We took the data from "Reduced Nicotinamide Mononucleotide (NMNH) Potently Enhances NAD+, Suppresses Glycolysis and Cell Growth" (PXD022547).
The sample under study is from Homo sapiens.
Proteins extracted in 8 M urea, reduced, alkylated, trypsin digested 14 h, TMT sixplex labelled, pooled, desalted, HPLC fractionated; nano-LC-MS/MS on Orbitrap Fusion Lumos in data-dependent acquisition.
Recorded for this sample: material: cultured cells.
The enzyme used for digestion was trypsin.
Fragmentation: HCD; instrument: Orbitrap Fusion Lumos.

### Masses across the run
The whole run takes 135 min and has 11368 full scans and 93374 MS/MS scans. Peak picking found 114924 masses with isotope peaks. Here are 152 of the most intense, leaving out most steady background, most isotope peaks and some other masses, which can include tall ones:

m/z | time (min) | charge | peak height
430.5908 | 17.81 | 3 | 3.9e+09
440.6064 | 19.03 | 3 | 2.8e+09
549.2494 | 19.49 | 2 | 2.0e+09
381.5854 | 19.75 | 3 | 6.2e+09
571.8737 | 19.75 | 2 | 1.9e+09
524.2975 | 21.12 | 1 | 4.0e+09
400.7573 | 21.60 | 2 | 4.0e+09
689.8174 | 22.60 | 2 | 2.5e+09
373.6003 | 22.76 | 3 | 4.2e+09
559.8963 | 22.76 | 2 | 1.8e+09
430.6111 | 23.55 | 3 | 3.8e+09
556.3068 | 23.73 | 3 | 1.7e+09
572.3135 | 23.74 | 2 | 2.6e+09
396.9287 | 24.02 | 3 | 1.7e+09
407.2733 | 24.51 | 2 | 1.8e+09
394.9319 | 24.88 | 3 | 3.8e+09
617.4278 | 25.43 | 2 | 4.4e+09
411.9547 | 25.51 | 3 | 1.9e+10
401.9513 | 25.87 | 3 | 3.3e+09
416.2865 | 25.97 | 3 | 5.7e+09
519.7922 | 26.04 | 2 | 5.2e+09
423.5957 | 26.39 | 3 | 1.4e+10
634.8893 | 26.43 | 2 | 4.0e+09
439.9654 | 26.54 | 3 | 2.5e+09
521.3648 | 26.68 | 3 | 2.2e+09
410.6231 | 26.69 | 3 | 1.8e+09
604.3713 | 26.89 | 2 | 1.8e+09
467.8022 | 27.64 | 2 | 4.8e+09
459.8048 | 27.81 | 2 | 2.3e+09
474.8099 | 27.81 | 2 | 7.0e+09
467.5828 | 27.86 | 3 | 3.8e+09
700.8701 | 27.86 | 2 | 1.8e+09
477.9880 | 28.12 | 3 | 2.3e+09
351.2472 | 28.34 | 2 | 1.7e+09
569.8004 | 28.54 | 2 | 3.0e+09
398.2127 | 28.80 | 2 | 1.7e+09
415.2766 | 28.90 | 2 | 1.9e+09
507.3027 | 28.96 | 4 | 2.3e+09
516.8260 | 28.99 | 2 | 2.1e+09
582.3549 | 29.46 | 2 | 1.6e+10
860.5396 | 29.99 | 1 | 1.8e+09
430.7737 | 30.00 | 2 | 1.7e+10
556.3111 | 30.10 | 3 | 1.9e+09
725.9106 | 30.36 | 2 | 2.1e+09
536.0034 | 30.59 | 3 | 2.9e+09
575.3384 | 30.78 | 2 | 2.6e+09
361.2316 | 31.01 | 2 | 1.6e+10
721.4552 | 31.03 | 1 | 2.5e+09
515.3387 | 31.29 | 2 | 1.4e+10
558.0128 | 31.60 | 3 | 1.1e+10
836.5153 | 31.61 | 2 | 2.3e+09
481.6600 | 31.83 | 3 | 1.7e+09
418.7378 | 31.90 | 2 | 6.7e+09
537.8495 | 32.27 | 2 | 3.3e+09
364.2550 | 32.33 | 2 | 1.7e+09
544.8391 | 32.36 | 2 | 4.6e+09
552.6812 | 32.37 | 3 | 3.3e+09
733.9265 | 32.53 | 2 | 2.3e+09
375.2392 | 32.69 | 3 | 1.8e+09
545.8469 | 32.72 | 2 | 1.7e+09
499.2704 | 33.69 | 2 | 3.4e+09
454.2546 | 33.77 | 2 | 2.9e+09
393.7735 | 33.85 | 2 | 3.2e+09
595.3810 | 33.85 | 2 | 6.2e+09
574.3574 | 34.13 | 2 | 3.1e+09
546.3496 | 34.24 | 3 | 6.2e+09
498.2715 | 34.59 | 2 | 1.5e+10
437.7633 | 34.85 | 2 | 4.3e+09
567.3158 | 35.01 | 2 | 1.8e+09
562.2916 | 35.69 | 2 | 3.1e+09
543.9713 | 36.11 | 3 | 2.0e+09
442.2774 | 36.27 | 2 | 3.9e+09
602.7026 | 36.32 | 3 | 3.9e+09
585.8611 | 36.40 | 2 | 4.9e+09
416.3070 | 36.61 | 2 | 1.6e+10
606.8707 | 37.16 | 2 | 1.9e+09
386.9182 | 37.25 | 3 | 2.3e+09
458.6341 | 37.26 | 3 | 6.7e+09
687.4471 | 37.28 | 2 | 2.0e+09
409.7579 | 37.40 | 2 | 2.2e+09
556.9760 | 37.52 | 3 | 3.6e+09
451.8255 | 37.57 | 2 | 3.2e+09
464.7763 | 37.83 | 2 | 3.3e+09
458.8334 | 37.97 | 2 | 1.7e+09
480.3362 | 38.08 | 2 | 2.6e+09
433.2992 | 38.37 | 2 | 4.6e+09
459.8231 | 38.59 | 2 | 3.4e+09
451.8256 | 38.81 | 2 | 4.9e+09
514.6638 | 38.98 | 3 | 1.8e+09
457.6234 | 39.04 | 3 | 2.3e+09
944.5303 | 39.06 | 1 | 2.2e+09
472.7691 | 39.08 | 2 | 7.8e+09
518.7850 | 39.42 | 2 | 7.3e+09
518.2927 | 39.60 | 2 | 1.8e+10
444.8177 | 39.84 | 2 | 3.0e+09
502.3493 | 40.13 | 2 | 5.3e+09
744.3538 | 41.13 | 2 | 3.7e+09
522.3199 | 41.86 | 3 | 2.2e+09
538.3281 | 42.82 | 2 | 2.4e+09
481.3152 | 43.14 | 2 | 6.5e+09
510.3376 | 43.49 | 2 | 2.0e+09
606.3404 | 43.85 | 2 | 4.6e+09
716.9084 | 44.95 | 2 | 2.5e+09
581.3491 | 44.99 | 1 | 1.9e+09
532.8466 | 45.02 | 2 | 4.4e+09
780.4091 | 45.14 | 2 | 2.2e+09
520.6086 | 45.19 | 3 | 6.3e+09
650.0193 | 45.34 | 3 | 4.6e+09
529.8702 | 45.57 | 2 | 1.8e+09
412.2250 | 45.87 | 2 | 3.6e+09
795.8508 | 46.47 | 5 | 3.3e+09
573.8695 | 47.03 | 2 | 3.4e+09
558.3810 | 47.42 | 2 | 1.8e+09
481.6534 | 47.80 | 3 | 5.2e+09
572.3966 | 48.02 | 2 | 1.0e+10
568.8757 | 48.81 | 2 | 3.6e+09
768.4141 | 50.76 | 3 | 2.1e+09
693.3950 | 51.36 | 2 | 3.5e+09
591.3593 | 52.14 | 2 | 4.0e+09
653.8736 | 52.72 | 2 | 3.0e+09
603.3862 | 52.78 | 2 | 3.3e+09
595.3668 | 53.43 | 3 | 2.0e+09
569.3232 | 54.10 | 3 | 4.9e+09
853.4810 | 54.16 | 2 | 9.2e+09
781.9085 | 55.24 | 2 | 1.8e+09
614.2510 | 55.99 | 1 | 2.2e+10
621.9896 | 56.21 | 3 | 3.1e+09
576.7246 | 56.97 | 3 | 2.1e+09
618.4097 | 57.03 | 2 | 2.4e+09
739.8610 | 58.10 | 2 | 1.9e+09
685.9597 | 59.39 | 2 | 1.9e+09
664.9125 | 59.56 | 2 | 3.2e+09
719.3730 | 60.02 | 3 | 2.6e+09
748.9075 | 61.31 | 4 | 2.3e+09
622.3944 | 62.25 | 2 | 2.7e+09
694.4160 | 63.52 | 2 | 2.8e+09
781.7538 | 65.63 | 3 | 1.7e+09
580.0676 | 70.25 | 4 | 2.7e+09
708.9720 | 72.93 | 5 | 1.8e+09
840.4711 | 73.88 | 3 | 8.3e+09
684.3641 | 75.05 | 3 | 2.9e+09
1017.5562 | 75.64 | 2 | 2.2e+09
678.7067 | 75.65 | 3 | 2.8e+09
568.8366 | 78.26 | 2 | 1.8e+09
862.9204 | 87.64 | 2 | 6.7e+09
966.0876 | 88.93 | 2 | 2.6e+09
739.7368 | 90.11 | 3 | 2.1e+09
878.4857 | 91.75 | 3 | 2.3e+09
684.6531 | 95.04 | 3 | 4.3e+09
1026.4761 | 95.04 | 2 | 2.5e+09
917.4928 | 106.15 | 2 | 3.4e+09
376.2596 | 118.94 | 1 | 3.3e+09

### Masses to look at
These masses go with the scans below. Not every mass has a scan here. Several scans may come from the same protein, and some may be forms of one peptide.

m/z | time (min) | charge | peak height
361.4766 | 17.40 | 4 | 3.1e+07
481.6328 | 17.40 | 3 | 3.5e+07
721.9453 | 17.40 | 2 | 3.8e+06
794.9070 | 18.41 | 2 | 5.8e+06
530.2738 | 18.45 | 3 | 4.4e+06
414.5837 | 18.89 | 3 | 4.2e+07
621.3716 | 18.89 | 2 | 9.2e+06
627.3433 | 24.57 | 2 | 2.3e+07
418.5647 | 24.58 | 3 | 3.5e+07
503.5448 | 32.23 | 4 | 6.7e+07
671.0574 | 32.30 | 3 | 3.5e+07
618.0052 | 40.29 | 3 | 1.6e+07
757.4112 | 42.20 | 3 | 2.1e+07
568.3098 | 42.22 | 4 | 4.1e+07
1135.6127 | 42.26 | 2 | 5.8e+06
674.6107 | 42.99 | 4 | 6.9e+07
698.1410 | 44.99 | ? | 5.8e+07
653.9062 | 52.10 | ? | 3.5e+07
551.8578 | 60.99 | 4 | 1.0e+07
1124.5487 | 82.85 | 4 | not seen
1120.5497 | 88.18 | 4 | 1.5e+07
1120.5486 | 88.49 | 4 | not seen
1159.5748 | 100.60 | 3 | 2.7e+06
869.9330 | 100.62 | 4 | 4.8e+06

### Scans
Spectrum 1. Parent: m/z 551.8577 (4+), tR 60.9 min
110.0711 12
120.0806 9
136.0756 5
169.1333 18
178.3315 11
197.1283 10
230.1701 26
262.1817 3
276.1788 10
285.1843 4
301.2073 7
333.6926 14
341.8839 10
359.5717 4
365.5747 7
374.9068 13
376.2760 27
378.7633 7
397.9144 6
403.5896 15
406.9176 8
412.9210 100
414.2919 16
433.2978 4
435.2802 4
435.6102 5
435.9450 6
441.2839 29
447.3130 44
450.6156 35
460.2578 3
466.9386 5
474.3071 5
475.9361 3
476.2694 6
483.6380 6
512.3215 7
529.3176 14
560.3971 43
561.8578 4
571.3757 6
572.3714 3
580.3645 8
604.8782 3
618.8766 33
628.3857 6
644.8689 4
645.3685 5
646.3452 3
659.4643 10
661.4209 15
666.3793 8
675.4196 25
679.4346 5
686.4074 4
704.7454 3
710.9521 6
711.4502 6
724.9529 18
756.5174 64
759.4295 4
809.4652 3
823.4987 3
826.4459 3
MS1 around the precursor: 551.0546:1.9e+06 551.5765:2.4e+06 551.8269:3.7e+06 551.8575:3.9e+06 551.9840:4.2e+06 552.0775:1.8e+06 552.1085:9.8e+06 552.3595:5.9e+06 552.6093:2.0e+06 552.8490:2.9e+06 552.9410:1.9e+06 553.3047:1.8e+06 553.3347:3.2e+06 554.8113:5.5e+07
Candidate: [TMT6plex]-AIHNK[TMT6plex]VNIVPVIAK[TMT6plex] isolated at M+1
Reliability: toss-up
Could also be: [TMT6plex]-AVHEK[TMT6plex]VNIIPVIGK[TMT6plex] (toss-up)
More than one sequence is compatible with the scan.
Peak annotations, assuming the first:
* 110.0711 = immonium H
* 230.1701 = cleaved tag
* 276.1788 = b3++
* 301.2073 = b1
* 376.2760 = y1
* 378.7633 = y5++
* 414.2919 = b2
* 447.3130 = y2
* 560.3971 = y3
* 571.3757 = internal-NK[TMT6plex]V
* 659.4643 = y4
* 756.5174 = y5

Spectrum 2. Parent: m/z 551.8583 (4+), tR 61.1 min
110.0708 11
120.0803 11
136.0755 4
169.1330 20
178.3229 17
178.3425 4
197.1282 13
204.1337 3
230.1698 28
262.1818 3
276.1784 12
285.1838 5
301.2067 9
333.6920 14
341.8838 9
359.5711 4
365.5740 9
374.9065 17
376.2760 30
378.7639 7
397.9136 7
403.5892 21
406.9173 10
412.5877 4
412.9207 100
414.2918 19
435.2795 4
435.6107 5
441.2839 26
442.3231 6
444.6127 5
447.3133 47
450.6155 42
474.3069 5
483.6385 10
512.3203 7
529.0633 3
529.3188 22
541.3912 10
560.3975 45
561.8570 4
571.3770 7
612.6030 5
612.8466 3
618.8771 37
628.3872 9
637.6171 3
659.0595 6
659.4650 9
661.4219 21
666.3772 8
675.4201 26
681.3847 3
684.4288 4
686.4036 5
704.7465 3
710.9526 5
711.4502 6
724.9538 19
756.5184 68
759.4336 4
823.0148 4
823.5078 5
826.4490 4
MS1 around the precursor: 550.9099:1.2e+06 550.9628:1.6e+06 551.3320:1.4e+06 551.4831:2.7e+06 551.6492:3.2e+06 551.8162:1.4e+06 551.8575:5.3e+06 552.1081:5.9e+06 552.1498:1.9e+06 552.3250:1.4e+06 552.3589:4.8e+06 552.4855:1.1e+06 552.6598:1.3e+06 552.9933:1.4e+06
Candidate: [TMT6plex]-AIHNK[TMT6plex]VNIVPVIAK[TMT6plex] isolated at M+1
Reliability: very likely
Peak annotations:
* 110.0708 = immonium H
* 230.1698 = cleaved tag
* 276.1784 = b3++
* 301.2067 = b1
* 376.2760 = y1
* 378.7639 = y5++
* 414.2918 = b2
* 447.3133 = y2
* 560.3975 = y3
* 571.3770 = internal-NK[TMT6plex]V
* 659.4650 = y4
* 756.5184 = y5

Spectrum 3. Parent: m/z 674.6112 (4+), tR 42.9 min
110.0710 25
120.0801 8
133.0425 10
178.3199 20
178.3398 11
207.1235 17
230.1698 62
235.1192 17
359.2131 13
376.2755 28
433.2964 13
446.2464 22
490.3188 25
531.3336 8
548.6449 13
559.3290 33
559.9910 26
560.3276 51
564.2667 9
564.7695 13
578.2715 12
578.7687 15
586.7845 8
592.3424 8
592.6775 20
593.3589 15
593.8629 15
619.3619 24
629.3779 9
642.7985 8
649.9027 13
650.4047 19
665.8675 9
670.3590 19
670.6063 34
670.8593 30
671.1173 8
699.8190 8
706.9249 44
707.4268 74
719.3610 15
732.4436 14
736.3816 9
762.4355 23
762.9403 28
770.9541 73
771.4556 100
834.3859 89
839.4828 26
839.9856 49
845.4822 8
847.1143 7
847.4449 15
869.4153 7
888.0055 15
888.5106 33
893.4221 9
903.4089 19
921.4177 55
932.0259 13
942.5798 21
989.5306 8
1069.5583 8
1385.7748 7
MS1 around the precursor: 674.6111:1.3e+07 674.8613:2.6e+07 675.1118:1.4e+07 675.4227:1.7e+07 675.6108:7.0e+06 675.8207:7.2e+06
Candidate: [TMT6plex]-ESLC[Carbamidomethyl]DSPHQNLSRPLLENK[TMT6plex]
Reliability: near certain
Peak annotations:
* 110.0710 = immonium H
* 133.0425 = immonium C(cam)
* 207.1235 = internal-PH-CO
* 230.1698 = cleaved tag
* 235.1192 = internal-PH
* 359.2131 = b1
* 376.2755 = y1
* 446.2464 = b2
* 490.3188 = y2
* 531.3336 = a3
* 559.3290 = b3
* 559.9910 = y12+++
* 560.3276 = y12+++ iso1
* 578.2715 = b8++
* 578.7687 = b8++ iso1
* 592.3424 = y13+++
* 593.3589 = y8++
* 593.8629 = y8++ iso1
* 619.3619 = y3
* 649.9027 = y9++
* 650.4047 = y9++ iso1
* 670.3590 = precursor-NH3++++
* 670.6063 = precursor-NH3++++ iso1
* 670.8593 = precursor-NH3++++ iso2
* 706.9249 = y10++
* 707.4268 = y10++ iso1
* 719.3610 = b4
* 732.4436 = y4
* 762.4355 = y11-NH3++
* 762.9403 = y11-NH3++ iso1
* 770.9541 = y11++
* 771.4556 = y11++ iso1
* 834.3859 = b5
* 839.4828 = y12++
* 839.9856 = y12++ iso1
* 888.0055 = y13++
* 893.4221 = a6
* 903.4089 = b6-H2O
* 921.4177 = b6
* 942.5798 = y6

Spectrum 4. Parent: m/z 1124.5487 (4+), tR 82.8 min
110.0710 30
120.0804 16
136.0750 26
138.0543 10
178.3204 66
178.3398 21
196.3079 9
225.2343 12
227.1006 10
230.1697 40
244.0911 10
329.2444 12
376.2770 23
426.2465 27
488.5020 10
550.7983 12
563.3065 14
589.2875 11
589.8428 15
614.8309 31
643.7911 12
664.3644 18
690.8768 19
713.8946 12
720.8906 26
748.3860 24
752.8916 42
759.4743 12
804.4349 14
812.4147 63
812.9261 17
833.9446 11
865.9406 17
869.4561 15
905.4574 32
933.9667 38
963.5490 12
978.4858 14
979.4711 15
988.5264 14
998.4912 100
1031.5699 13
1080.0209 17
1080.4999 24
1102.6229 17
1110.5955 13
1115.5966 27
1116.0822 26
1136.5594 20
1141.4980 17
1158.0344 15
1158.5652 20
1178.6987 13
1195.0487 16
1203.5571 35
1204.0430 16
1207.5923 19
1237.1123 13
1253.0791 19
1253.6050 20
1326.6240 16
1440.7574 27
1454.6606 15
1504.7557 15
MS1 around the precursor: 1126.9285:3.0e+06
Candidate: [TMT6plex]-TEFK[TMT6plex]VDSDDQWGEYSC[Carbamidomethyl]VFLPEPM[Oxidation]GTANIQLHGPPR
Reliability: near certain
Peak annotations:
* 110.0710 = immonium H
* 120.0804 = immonium F
* 136.0750 = immonium Y
* 227.1006 = internal-PE
* 230.1697 = cleaved tag
* 244.0911 = internal-DQ
* 426.2465 = y4
* 563.3065 = y5
* 589.8428 = b6++
* 690.8768 = b8++
* 720.8906 = y14-CH4SO++
* 748.3860 = b9++
* 752.8916 = y14++
* 804.4349 = y7
* 812.4147 = b10++
* 865.9406 = y16++
* 905.4574 = b11++
* 933.9667 = b12++
* 998.4912 = b13++
* 1031.5699 = y9
* 1080.0209 = b14++
* 1102.6229 = y10
* 1178.6987 = b6
* 1195.0487 = b16-NH3++
* 1203.5571 = b16++
* 1253.0791 = b17++
* 1326.6240 = b18++
* 1504.7557 = y14

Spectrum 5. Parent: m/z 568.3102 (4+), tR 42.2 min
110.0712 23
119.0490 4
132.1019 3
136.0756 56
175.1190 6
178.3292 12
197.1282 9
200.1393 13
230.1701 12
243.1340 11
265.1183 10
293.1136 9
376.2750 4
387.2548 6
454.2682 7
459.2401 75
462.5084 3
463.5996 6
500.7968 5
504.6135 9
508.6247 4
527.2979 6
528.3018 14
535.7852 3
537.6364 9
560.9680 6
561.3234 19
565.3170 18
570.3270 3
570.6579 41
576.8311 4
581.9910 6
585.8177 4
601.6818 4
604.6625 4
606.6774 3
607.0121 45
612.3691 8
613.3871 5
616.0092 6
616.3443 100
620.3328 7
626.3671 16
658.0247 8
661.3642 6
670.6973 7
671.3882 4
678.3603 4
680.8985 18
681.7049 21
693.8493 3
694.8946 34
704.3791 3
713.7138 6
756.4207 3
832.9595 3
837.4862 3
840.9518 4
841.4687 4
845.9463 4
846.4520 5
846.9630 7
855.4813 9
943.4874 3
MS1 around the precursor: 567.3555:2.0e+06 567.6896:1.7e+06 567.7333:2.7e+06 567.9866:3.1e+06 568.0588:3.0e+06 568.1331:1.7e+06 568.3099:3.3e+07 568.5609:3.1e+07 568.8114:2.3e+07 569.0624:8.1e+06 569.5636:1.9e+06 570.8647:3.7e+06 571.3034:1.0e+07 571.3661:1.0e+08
Candidate: [TMT6plex]-GGDPSK[TMT6plex]EPERVVHYEI
Reliability: near certain
Peak annotations:
* 110.0712 = immonium H
* 132.1019 = y1
* 136.0756 = immonium Y
* 230.1701 = cleaved tag
* 243.1340 = y2-H2O
* 265.1183 = internal-YE-CO
* 293.1136 = internal-YE
* 459.2401 = b3
* 500.7968 = b6++
* 504.6135 = b10+++
* 537.6364 = b11+++
* 565.3170 = b7++
* 570.6579 = b12+++
* 604.6625 = y13+++
* 616.3443 = b13+++
* 670.6973 = b14+++
* 671.3882 = internal-PSK[TMT6plex]E
* 678.3603 = b9++
* 713.7138 = b15+++
* 756.4207 = b10++
* 846.9630 = b12-NH3++
* 855.4813 = b12++

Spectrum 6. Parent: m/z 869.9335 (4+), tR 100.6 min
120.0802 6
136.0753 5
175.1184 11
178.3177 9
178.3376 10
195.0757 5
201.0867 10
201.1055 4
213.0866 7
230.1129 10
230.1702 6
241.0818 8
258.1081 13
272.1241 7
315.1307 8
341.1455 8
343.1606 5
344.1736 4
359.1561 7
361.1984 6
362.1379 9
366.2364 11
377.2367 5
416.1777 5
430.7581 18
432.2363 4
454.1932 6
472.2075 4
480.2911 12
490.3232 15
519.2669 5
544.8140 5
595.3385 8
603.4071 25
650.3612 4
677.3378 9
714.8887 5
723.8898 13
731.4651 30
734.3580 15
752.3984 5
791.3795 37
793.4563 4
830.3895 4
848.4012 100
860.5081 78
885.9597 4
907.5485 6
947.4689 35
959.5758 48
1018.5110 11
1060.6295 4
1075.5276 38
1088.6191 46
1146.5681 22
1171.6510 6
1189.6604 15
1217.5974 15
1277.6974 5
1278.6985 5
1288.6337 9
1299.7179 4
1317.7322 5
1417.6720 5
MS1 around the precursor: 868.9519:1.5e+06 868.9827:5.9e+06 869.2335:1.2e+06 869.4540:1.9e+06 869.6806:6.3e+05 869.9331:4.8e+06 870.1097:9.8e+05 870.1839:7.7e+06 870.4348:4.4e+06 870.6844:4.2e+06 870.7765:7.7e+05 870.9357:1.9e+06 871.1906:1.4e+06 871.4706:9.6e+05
Candidate: [TMT6plex]-FLLQEVETQEGLGDAEAEAAAGAVGGGGTSAWR
Reliability: near certain
Peak annotations:
* 120.0802 = immonium F
* 175.1184 = y1
* 201.0867 = internal-AE
* 230.1129 = internal-TQ
* 230.1702 = cleaved tag
* 258.1081 = internal-QE
* 272.1241 = internal-AEA
* 315.1307 = internal-QEG
* 341.1455 = internal-ETQ-H2O
* 343.1606 = internal-GLGD
* 344.1736 = y2-NH3
* 359.1561 = internal-ETQ
* 361.1984 = y2
* 377.2367 = b1
* 416.1777 = internal-TQEG
* 432.2363 = y3
* 490.3232 = b2
* 519.2669 = y4
* 603.4071 = b3
* 677.3378 = y6
* 731.4651 = b4
* 734.3580 = y7
* 791.3795 = y8
* 830.3895 = y9-H2O
* 848.4012 = y9
* 860.5081 = b5
* 947.4689 = y10
* 959.5758 = b6
* 1018.5110 = y11
* 1060.6295 = a7
* 1075.5276 = y12
* 1088.6191 = b7
* 1146.5681 = y13
* 1171.6510 = b8-H2O
* 1189.6604 = b8
* 1217.5974 = y14
* 1288.6337 = y15
* 1299.7179 = b9-H2O
* 1317.7322 = b9
* 1417.6720 = y16

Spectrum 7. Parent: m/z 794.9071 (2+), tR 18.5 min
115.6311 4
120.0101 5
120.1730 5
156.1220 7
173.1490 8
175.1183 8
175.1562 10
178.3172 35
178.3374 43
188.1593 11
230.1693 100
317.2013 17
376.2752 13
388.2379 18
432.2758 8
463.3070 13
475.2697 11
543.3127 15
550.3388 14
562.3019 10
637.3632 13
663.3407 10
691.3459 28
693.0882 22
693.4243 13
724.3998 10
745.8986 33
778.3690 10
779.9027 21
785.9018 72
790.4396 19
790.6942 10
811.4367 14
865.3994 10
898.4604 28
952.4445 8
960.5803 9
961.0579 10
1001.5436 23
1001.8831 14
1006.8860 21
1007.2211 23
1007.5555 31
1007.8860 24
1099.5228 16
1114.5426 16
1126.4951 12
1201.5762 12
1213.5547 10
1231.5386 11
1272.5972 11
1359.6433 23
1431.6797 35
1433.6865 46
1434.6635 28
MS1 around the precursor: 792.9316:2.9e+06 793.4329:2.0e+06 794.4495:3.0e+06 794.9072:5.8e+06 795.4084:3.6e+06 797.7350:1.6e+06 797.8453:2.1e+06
Candidate: [TMT6plex]-SASSESSSSSSK[TMT6plex]
Reliability: near certain
Peak annotations:
* 230.1693 = cleaved tag
* 317.2013 = b1
* 376.2752 = y1
* 388.2379 = b2
* 463.3070 = y2
* 475.2697 = b3
* 550.3388 = y3
* 562.3019 = b4
* 637.3632 = y4
* 691.3459 = b5
* 724.3998 = y5
* 778.3690 = b6
* 785.9018 = precursor-H2O++
* 811.4367 = y6
* 865.3994 = b7
* 898.4604 = y7
* 952.4445 = b8
* 1114.5426 = y9
* 1126.4951 = b10
* 1201.5762 = y10
* 1213.5547 = b11
* 1272.5972 = y11

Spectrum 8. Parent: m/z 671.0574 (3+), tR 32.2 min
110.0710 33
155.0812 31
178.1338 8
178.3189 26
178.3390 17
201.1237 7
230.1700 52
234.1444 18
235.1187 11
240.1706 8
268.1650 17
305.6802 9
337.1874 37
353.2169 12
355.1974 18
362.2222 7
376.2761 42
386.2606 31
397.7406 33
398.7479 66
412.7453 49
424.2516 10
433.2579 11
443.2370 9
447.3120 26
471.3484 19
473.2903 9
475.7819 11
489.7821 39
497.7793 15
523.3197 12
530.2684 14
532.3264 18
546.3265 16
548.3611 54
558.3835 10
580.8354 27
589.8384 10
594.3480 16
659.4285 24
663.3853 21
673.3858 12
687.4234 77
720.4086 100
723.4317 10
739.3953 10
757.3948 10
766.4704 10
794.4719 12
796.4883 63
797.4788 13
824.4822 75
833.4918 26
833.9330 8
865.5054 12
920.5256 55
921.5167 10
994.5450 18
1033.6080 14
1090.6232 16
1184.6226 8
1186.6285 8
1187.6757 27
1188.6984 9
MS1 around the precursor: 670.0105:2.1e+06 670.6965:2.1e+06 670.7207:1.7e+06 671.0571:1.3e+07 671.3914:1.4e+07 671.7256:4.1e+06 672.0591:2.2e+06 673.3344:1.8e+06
Candidate: IK[TMT6plex]SEHPGLSIGDTAK[TMT6plex]
Reliability: near certain
Peak annotations:
* 110.0710 = immonium H
* 155.0812 = internal-PG
* 201.1237 = internal-LS
* 230.1700 = cleaved tag
* 235.1187 = internal-HP
* 268.1650 = internal-PGL
* 355.1974 = internal-PGLS
* 376.2761 = y1
* 412.7453 = b5++
* 447.3120 = y2
* 471.3484 = b2
* 489.7821 = b7++
* 546.3265 = b8++
* 548.3611 = y3
* 558.3835 = b3
* 580.8354 = b9-H2O++
* 589.8384 = b9++
* 594.3480 = y10++
* 659.4285 = a4
* 663.3853 = y4
* 687.4234 = b4
* 720.4086 = y5
* 796.4883 = a5
* 824.4822 = b5
* 833.4918 = y6
* 920.5256 = y7
* 1033.6080 = y8
* 1090.6232 = y9
* 1187.6757 = y10

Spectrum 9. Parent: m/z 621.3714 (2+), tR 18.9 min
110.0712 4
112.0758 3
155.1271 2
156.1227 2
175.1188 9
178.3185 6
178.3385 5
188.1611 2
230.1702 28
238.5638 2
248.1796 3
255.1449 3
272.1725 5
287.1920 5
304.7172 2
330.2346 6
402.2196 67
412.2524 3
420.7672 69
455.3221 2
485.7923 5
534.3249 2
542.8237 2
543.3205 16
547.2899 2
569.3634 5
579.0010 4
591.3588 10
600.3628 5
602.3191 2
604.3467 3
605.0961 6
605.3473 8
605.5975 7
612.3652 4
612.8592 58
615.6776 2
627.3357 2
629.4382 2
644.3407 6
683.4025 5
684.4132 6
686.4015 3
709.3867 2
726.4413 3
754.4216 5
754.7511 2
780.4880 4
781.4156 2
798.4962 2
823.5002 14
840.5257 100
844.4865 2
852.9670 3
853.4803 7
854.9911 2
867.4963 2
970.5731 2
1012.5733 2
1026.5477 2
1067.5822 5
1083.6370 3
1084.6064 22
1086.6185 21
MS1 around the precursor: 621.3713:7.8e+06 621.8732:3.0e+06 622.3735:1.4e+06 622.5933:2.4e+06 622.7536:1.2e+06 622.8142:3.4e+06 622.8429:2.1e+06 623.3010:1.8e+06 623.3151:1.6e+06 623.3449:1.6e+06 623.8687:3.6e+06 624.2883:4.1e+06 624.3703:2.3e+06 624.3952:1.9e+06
Candidate: [TMT6plex]-GDPNK[TMT6plex]PR
Reliability: very likely
Peak annotations:
* 175.1188 = y1
* 230.1702 = cleaved tag
* 255.1449 = y2-NH3
* 272.1725 = y2
* 287.1920 = b1
* 402.2196 = b2
* 412.2524 = y5-NH3++
* 420.7672 = y5++
* 455.3221 = internal-K[TMT6plex]P
* 485.7923 = b5++
* 569.3634 = internal-PNK[TMT6plex]
* 612.3652 = precursor-H2O++
* 612.8592 = precursor-NH3++
* 629.4382 = y3
* 726.4413 = y4-NH3
* 823.5002 = y5-NH3
* 840.5257 = y5
* 970.5731 = b5

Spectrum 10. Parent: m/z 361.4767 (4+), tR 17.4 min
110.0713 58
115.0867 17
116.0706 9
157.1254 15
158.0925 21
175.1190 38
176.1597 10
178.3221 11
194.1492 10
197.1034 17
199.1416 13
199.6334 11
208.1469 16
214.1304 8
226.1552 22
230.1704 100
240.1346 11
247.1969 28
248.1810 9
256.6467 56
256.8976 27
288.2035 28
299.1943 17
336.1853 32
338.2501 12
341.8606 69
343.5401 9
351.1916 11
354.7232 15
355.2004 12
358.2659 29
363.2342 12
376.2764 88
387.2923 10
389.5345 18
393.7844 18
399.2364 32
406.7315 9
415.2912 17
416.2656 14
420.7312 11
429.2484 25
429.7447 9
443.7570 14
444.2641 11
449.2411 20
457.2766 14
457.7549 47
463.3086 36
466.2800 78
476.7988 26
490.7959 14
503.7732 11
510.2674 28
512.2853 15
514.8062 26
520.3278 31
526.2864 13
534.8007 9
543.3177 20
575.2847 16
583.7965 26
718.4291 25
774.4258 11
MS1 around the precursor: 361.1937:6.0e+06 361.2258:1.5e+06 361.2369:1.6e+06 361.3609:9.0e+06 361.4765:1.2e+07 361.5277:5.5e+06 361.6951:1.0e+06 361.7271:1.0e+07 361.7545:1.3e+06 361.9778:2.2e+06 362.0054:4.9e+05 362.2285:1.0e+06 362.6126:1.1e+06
Candidate: [TMT6plex]-KGPGRPTGSK[TMT6plex]
Reliability: toss-up
Could also be: K[TMT6plex]GPGRPTGSK[TMT6plex] (toss-up)
The site of the modification is ambiguous.
Peak annotations, assuming the first:
* 199.1416 = b2-H2O++
* 199.6334 = b2-NH3++
* 208.1469 = b2++
* 230.1704 = cleaved tag
* 343.5401 = y8+++
* 354.7232 = b5-NH3++
* 358.2659 = b1
* 363.2342 = b5++
* 376.2764 = y1
* 387.2923 = a2
* 415.2912 = b2
* 457.2766 = y7-H2O++
* 463.3086 = y2
* 466.2800 = y7++
* 490.7959 = b8++
* 514.8062 = y8++
* 520.3278 = y3
* 534.8007 = y9-NH3++
* 543.3177 = y9++
* 718.4291 = y5

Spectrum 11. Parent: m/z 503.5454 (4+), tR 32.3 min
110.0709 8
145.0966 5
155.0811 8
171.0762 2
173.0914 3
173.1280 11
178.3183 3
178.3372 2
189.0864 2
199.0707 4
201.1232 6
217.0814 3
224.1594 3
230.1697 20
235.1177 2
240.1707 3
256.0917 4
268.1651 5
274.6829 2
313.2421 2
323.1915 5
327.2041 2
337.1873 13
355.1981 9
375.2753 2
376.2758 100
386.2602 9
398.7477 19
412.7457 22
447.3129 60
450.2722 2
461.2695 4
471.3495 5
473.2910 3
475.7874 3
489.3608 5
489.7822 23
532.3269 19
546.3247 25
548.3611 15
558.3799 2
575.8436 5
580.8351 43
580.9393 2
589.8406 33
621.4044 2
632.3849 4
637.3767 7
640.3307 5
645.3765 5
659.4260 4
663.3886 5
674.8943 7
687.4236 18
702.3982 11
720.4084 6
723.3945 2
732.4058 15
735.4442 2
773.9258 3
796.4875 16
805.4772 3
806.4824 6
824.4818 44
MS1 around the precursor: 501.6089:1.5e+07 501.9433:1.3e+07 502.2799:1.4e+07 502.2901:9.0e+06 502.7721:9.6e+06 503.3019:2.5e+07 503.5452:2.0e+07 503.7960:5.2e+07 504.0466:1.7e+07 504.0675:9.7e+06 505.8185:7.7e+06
Same neutral mass as scan 8, at another charge and at about the same time. The peaks in common include scan 8's b7++, b8++, b9++, y1, y2, y3, y4 and y5.
Candidate: IK[TMT6plex]SEHPGLSIGDTAK[TMT6plex]
Reliability: near certain
Peak annotations:
* 110.0709 = immonium H
* 145.0966 = internal-TA-CO
* 155.0811 = internal-PG
* 173.0914 = internal-TA
* 173.1280 = internal-LS-CO
* 189.0864 = internal-SE-CO
* 199.0707 = internal-SE-H2O
* 201.1232 = internal-LS
* 217.0814 = internal-SE
* 224.1594 = y2++
* 230.1697 = cleaved tag
* 235.1177 = internal-HP
* 268.1651 = internal-PGL
* 274.6829 = y3++
* 323.1915 = y4-H2O++
* 355.1981 = internal-PGLS
* 376.2758 = y1
* 412.7457 = b5++
* 447.3129 = y2
* 461.2695 = b6++
* 471.3495 = b2
* 489.7822 = b7++
* 546.3247 = b8++
* 548.3611 = y3
* 558.3799 = b3
* 580.8351 = b9-H2O++
* 589.8406 = b9++
* 637.3767 = b10-H2O++
* 645.3765 = y4-H2O
* 659.4260 = a4
* 663.3886 = y4
* 674.8943 = b11++
* 687.4236 = b4
* 702.3982 = y5-H2O
* 720.4084 = y5
* 723.3945 = b12-H2O++
* 732.4058 = b12++
* 773.9258 = b13-H2O++
* 796.4875 = a5
* 824.4818 = b5

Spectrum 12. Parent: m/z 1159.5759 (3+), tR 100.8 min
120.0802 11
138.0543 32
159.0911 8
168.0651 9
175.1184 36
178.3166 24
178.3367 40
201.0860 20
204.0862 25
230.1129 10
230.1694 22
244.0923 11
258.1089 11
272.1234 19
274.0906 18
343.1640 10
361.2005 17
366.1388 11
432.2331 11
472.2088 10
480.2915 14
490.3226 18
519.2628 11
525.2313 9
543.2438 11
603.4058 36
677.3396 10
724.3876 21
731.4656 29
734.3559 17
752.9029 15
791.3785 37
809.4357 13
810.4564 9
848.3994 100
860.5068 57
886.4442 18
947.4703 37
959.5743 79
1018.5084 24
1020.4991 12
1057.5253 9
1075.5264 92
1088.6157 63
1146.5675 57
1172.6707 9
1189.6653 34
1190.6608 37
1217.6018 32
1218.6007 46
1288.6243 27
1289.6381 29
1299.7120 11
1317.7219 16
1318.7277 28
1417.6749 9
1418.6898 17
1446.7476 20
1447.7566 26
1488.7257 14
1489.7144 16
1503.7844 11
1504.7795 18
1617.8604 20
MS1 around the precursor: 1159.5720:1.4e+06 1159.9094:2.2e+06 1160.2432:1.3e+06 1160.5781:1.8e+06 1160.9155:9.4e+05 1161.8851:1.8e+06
Same neutral mass as scan 6, in a different charge state and at about the same time. Recurring here: that scan's y9, y10, y11, y12, y13, y14, y15 and y16.
Candidate: [TMT6plex]-FLLQEVETQEGLGDAEAEAAAGAVGGGGTSAWR
Reliability: near certain
Peak annotations:
* 120.0802 = immonium F
* 159.0911 = immonium W
* 175.1184 = y1
* 201.0860 = internal-AE
* 230.1129 = internal-TQ
* 230.1694 = cleaved tag
* 244.0923 = internal-GDA
* 258.1089 = internal-QE
* 272.1234 = internal-AEA
* 361.2005 = y2
* 432.2331 = y3
* 490.3226 = b2
* 519.2628 = y4
* 603.4058 = b3
* 677.3396 = y6
* 731.4656 = b4
* 734.3559 = y7
* 791.3785 = y8
* 848.3994 = y9
* 860.5068 = b5
* 947.4703 = y10
* 959.5743 = b6
* 1018.5084 = y11
* 1057.5253 = y12-H2O
* 1075.5264 = y12
* 1088.6157 = b7
* 1146.5675 = y13
* 1189.6653 = b8
* 1190.6608 = b8 iso1
* 1217.6018 = y14
* 1218.6007 = y14 iso1
* 1288.6243 = y15
* 1289.6381 = y15 iso1
* 1299.7120 = b9-H2O
* 1317.7219 = b9
* 1417.6749 = y16
* 1488.7257 = y17
* 1503.7844 = b11
* 1504.7795 = b11 iso1

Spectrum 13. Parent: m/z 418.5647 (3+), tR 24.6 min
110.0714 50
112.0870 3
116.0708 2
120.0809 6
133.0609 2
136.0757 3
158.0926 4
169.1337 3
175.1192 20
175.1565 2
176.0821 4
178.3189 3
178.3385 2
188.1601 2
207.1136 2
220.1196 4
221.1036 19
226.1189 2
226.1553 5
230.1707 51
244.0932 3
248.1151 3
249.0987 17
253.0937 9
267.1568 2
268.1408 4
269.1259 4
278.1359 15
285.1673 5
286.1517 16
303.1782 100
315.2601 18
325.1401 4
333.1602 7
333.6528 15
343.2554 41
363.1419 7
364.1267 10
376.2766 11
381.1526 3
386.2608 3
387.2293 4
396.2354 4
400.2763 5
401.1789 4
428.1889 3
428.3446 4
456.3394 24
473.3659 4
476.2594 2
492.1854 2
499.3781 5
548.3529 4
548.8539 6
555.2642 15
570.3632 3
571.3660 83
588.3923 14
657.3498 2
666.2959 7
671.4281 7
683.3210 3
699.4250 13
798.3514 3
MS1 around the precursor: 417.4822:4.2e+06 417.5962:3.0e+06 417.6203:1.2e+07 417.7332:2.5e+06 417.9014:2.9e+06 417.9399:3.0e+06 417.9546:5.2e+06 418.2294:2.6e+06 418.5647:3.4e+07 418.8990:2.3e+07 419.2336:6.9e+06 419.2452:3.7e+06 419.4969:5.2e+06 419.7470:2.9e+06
Candidate: [TMT6plex]-LLDQHDQR
Reliability: near certain
Peak annotations:
* 110.0714 = immonium H
* 112.0870 = immonium R-NH3
* 158.0926 = y1-NH3
* 175.1192 = y1
* 230.1707 = cleaved tag
* 244.0932 = internal-DQ
* 253.0937 = internal-HD
* 278.1359 = y4++
* 285.1673 = y2-H2O
* 286.1517 = y2-NH3
* 303.1782 = y2
* 315.2601 = a1
* 333.1602 = y5-H2O++
* 333.6528 = y5-NH3++
* 343.2554 = b1
* 381.1526 = internal-DQH
* 401.1789 = y3-NH3
* 428.3446 = a2
* 456.3394 = b2
* 476.2594 = b6++
* 555.2642 = y4
* 571.3660 = b3
* 666.2959 = y5-NH3
* 671.4281 = a4
* 683.3210 = y5
* 699.4250 = b4
* 798.3514 = y6

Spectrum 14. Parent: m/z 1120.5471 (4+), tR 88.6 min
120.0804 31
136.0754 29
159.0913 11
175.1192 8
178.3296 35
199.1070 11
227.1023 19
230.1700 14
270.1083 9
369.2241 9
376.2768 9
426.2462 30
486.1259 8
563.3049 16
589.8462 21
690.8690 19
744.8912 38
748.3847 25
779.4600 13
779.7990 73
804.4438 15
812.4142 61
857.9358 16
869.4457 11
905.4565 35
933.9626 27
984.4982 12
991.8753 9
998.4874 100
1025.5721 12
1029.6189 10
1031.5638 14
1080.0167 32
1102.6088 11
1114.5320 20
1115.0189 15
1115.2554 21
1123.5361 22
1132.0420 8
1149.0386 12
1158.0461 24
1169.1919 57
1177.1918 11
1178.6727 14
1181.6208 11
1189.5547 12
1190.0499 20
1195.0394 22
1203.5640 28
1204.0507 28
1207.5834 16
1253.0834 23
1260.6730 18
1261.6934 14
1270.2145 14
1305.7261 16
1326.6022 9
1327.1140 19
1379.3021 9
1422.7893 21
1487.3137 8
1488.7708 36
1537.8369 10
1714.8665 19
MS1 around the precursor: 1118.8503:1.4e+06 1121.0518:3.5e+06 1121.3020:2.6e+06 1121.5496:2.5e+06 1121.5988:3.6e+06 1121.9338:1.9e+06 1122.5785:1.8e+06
Against scan 4, the neutral mass is about 16.01 Da lighter. Recurring here: scan 4's b16++, b17++, b18++, y4, y5, y7, y9 and y10. Moved by the same mass, divided by the ion's charge: scan 4's y14 to 1488.7708, y14++ to 744.8912, y16++ to 857.9358.
Candidate: [TMT6plex]-TEFK[TMT6plex]VDSDDQWGEYSC[Carbamidomethyl]VFLPEPMGTANIQLHGPPR
Reliability: near certain
Peak annotations:
* 120.0804 = immonium F
* 136.0754 = immonium Y
* 159.0913 = immonium W
* 175.1192 = y1
* 199.1070 = internal-PE-CO
* 227.1023 = internal-PE
* 230.1700 = cleaved tag
* 369.2241 = y3
* 426.2462 = y4
* 563.3049 = y5
* 589.8462 = b6++
* 690.8690 = b8++
* 744.8912 = y14++
* 748.3847 = b9++
* 804.4438 = y7
* 812.4142 = b10++
* 857.9358 = y16++
* 905.4565 = b11++
* 933.9626 = b12++
* 998.4874 = b13++
* 1031.5638 = y9
* 1080.0167 = b14++
* 1102.6088 = y10
* 1114.5320 = b15-H2O++
* 1115.0189 = b15-NH3++
* 1123.5361 = b15++
* 1178.6727 = b6
* 1195.0394 = b16-NH3++
* 1203.5640 = b16++
* 1253.0834 = b17++
* 1260.6730 = y12
* 1326.6022 = b18++
* 1327.1140 = y24-NH3++
* 1488.7708 = y14
* 1714.8665 = y16

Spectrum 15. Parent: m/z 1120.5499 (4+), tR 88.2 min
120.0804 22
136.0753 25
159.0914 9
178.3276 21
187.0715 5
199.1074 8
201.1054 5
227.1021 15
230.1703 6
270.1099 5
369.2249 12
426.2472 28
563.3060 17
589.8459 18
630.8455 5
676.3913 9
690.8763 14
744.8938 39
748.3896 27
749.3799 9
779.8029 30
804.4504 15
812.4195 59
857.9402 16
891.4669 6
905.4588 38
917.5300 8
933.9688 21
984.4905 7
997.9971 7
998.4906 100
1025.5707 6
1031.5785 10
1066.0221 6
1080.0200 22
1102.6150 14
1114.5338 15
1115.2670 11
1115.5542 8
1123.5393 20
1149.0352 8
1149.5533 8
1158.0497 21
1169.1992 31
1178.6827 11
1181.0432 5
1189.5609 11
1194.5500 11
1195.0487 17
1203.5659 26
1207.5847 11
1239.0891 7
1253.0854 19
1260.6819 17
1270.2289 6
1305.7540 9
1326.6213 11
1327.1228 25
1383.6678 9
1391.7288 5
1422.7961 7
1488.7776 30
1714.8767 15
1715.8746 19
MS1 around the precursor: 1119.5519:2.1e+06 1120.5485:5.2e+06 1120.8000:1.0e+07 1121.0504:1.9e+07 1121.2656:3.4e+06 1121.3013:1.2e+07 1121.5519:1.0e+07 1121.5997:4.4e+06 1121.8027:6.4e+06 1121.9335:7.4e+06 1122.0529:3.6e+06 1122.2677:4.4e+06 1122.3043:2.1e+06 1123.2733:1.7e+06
Same precursor as scan 14 and at about the same time. The peaks in common include scan 14's y7, y9, y10, y12, y14, y14++, y16 and y16++.
Candidate: [TMT6plex]-TEFK[TMT6plex]VDSDDQWGEYSC[Carbamidomethyl]VFLPEPMGTANIQLHGPPR
Reliability: near certain
Peak annotations:
* 120.0804 = immonium F
* 136.0753 = immonium Y
* 159.0914 = immonium W
* 187.0715 = internal-GE
* 199.1074 = internal-PE-CO
* 227.1021 = internal-PE
* 230.1703 = cleaved tag
* 369.2249 = y3
* 426.2472 = y4
* 563.3060 = y5
* 589.8459 = b6++
* 630.8455 = y12++
* 676.3913 = y6
* 690.8763 = b8++
* 744.8938 = y14++
* 748.3896 = b9++
* 804.4504 = y7
* 812.4195 = b10++
* 857.9402 = y16++
* 905.4588 = b11++
* 917.5300 = y8
* 933.9688 = b12++
* 998.4906 = b13++
* 1031.5785 = y9
* 1080.0200 = b14++
* 1102.6150 = y10
* 1114.5338 = b15-H2O++
* 1123.5393 = b15++
* 1178.6827 = b6
* 1194.5500 = b16-H2O++
* 1195.0487 = b16-NH3++
* 1253.0854 = b17++
* 1260.6819 = y12
* 1326.6213 = b18++
* 1327.1228 = y24-NH3++
* 1383.6678 = y34+++
* 1391.7288 = y13
* 1488.7776 = y14
* 1714.8767 = y16
* 1715.8746 = y16 iso1

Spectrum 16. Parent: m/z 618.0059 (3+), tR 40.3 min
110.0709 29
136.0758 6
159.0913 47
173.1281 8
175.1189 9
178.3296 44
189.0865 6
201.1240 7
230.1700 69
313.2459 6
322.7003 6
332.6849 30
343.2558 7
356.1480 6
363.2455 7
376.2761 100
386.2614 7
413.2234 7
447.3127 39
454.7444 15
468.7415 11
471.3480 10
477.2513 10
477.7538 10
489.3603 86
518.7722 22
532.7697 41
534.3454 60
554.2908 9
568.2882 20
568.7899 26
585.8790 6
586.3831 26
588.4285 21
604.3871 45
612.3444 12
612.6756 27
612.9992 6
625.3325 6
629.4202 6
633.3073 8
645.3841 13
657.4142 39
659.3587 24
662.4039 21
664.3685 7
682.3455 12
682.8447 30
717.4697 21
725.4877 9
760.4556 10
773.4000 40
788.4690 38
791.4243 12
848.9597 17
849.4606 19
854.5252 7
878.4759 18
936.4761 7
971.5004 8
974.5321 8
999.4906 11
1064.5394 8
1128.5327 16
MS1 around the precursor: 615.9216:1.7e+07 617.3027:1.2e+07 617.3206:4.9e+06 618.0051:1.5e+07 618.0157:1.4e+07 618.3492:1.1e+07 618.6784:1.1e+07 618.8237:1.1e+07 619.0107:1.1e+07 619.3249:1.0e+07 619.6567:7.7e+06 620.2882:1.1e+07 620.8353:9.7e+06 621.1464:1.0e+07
Candidate: K[TMT6plex]LGEMWSEQSAK[TMT6plex]
Reliability: very likely
Could also be: [TMT6plex]-KLGEMWSEQSAK[TMT6plex] (long shot)
The site of the modification is ambiguous.
Peak annotations, assuming the first:
* 159.0913 = immonium W
* 230.1700 = cleaved tag
* 322.7003 = y4-H2O++
* 376.2761 = y1
* 447.3127 = y2
* 471.3480 = b2
* 534.3454 = y3
* 629.4202 = a4
* 657.4142 = b4
* 662.4039 = y4
* 878.4759 = y6
* 974.5321 = b6

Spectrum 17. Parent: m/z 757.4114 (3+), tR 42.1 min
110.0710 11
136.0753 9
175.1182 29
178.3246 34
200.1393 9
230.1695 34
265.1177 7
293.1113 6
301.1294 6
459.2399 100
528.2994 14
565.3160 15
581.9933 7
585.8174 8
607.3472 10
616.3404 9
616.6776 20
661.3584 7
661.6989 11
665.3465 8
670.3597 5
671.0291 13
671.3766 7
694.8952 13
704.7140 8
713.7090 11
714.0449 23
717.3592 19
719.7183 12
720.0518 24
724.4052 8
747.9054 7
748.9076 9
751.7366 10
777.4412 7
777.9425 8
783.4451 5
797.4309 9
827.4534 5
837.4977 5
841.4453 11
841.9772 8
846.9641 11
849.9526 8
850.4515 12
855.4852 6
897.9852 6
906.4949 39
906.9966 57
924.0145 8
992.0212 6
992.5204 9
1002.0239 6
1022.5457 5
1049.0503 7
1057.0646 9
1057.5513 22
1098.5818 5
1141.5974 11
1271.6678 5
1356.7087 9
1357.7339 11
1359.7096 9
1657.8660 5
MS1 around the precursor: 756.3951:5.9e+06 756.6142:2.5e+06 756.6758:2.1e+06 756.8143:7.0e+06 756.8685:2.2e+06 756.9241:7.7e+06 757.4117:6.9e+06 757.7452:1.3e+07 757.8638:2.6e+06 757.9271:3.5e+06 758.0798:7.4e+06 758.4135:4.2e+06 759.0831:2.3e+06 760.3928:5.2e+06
The same neutral mass as scan 5, in a different charge state and at about the same time. Recurring here: scan 5's b3, b7++ and b12++.
Candidate: [TMT6plex]-GGDPSK[TMT6plex]EPERVVHYEI
Reliability: very likely
Peak annotations:
* 110.0710 = immonium H
* 136.0753 = immonium Y
* 230.1695 = cleaved tag
* 459.2399 = b3
* 565.3160 = b7++
* 747.9054 = b10-NH3++
* 751.7366 = precursor-NH3+++
* 797.4309 = b11-NH3++
* 846.9641 = b12-NH3++
* 855.4852 = b12++
* 897.9852 = y13-NH3++
* 906.4949 = y13++
* 906.9966 = y13++ iso1
* 924.0145 = b13++
* 992.5204 = y15++
* 1141.5974 = y9

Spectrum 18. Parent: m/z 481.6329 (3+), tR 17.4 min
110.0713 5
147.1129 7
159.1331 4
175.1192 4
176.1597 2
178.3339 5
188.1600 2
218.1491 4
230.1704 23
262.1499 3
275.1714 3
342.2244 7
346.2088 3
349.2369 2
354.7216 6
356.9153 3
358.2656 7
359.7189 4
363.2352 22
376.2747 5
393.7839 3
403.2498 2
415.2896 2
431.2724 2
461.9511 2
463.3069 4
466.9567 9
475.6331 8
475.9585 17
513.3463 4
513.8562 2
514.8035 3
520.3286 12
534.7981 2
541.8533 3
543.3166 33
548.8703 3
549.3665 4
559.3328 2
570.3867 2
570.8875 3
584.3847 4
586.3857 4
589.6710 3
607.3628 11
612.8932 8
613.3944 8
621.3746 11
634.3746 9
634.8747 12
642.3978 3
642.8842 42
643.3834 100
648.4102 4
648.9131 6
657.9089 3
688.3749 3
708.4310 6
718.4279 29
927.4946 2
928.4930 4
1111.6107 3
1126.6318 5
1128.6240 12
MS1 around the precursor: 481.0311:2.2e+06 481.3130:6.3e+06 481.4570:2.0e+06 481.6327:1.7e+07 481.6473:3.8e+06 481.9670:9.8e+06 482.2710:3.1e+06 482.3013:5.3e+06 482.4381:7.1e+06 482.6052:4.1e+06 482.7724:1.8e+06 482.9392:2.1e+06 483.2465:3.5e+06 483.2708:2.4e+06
Candidate: [TMT6plex]-KGPGRPTGSK[TMT6plex]
Reliability: very likely
Could also be: K[TMT6plex]GPGRPTGSK[TMT6plex] (long shot)
The site of the modification is ambiguous.
Peak annotations, assuming the first:
* 230.1704 = cleaved tag
* 354.7216 = b5-NH3++
* 358.2656 = b1
* 359.7189 = y5++
* 363.2352 = b5++
* 376.2747 = y1
* 403.2498 = b6-NH3++
* 415.2896 = b2
* 463.3069 = y2
* 475.6331 = precursor-H2O+++
* 475.9585 = precursor-NH3+++
* 514.8035 = y8++
* 520.3286 = y3
* 534.7981 = y9-NH3++
* 543.3166 = y9++
* 621.3746 = y4
* 708.4310 = b5-NH3
* 718.4279 = y5

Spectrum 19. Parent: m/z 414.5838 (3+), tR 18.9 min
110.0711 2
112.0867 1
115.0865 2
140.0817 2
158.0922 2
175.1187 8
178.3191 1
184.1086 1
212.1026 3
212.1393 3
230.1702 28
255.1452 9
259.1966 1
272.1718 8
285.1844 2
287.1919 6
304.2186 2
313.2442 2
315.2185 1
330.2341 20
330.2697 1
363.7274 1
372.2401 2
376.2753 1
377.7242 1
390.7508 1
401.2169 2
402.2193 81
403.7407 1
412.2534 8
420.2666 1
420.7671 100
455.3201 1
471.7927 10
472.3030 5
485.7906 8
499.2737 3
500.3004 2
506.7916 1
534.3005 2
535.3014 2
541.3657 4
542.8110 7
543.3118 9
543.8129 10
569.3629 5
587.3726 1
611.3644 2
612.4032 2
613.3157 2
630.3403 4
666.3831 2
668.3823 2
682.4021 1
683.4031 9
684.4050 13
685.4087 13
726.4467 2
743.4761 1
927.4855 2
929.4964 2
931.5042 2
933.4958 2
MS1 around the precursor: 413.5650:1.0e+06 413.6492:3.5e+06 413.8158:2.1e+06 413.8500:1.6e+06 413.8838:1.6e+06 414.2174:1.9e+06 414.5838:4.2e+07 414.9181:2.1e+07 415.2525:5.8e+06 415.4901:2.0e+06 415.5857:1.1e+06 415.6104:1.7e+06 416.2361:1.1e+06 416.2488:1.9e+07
The same neutral mass as scan 9, in a different charge state and at about the same time. Recurring here: scan 9's b1, b2, b5++, y1, y2 and y5++.
Candidate: [TMT6plex]-GDPNK[TMT6plex]PR
Reliability: near certain
Peak annotations:
* 112.0867 = immonium R-NH3
* 158.0922 = y1-NH3
* 175.1187 = y1
* 184.1086 = internal-PN-CO
* 212.1026 = internal-PN
* 230.1702 = cleaved tag
* 255.1452 = y2-NH3
* 259.1966 = a1
* 272.1718 = y2
* 287.1919 = b1
* 315.2185 = y3++
* 363.7274 = y4-NH3++
* 372.2401 = y4++
* 402.2193 = b2
* 412.2534 = y5-NH3++
* 420.7671 = y5++
* 455.3201 = internal-K[TMT6plex]P
* 485.7906 = b5++
* 499.2737 = b3
* 569.3629 = internal-PNK[TMT6plex]
* 612.4032 = y3-NH3
* 613.3157 = b4
* 726.4467 = y4-NH3
* 743.4761 = y4

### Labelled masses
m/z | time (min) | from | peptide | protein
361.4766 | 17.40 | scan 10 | [TMT6plex]-KGPGRPTGSK[TMT6plex] (site uncertain) | HMGB2
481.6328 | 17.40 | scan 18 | [TMT6plex]-KGPGRPTGSK[TMT6plex] (site uncertain) | HMGB2
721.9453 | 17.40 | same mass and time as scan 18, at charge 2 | [TMT6plex]-KGPGRPTGSK[TMT6plex] (site uncertain) | HMGB2
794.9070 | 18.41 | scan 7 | [TMT6plex]-SASSESSSSSSK[TMT6plex] | GTF2E2
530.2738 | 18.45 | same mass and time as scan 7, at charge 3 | [TMT6plex]-SASSESSSSSSK[TMT6plex] | GTF2E2
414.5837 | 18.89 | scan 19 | [TMT6plex]-GDPNK[TMT6plex]PR | HMGB2
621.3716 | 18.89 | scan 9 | [TMT6plex]-GDPNK[TMT6plex]PR | HMGB2
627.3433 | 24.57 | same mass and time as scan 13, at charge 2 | [TMT6plex]-LLDQHDQR | GTF2E2
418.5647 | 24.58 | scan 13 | [TMT6plex]-LLDQHDQR | GTF2E2
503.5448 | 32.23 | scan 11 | IK[TMT6plex]SEHPGLSIGDTAK[TMT6plex] | HMGB2
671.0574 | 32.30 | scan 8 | IK[TMT6plex]SEHPGLSIGDTAK[TMT6plex] | HMGB2
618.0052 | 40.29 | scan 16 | K[TMT6plex]LGEMWSEQSAK[TMT6plex] (site uncertain) | HMGB2
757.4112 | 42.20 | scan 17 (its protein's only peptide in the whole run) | [TMT6plex]-GGDPSK[TMT6plex]EPERVVHYEI | NDUFB8 (rests on one peptide)
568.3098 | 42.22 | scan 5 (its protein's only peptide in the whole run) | [TMT6plex]-GGDPSK[TMT6plex]EPERVVHYEI | NDUFB8 (rests on one peptide)
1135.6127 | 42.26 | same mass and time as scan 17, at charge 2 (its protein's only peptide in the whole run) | [TMT6plex]-GGDPSK[TMT6plex]EPERVVHYEI | NDUFB8 (rests on one peptide)
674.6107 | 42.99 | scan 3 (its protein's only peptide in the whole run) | [TMT6plex]-ESLC[Carbamidomethyl]DSPHQNLSRPLLENK[TMT6plex] | U2SURP (rests on one peptide)
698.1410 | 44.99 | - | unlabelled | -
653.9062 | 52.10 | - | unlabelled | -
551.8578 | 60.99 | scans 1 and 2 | [TMT6plex]-AIHNK[TMT6plex]VNIVPVIAK[TMT6plex] isolated at M+1 | -
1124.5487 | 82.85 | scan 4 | [TMT6plex]-TEFK[TMT6plex]VDSDDQWGEYSC[Carbamidomethyl]VFLPEPM[Oxidation]GTANIQLHGPPR | BSG
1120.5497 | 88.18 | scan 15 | [TMT6plex]-TEFK[TMT6plex]VDSDDQWGEYSC[Carbamidomethyl]VFLPEPMGTANIQLHGPPR | BSG
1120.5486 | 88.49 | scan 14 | [TMT6plex]-TEFK[TMT6plex]VDSDDQWGEYSC[Carbamidomethyl]VFLPEPMGTANIQLHGPPR | BSG
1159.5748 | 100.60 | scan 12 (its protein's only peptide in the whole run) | [TMT6plex]-FLLQEVETQEGLGDAEAEAAAGAVGGGGTSAWR | ZC3HAV1L (rests on one peptide)
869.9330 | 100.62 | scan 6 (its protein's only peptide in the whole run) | [TMT6plex]-FLLQEVETQEGLGDAEAEAAAGAVGGGGTSAWR | ZC3HAV1L (rests on one peptide)

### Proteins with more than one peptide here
- Scans 7 and 13: 2 peptides of Transcription initiation factor IIE subunit beta (GTF2E2, P29084). These scans cover residues 26-37 and 154-161 of its 291 residues.
- Scans 8, 9, 10, 11, 16, 18 and 19: 4 peptides of High mobility group protein B2 (HMGB2, P26583). These scans cover residues 4-10, 113-139 and 173-182 of its 209 residues.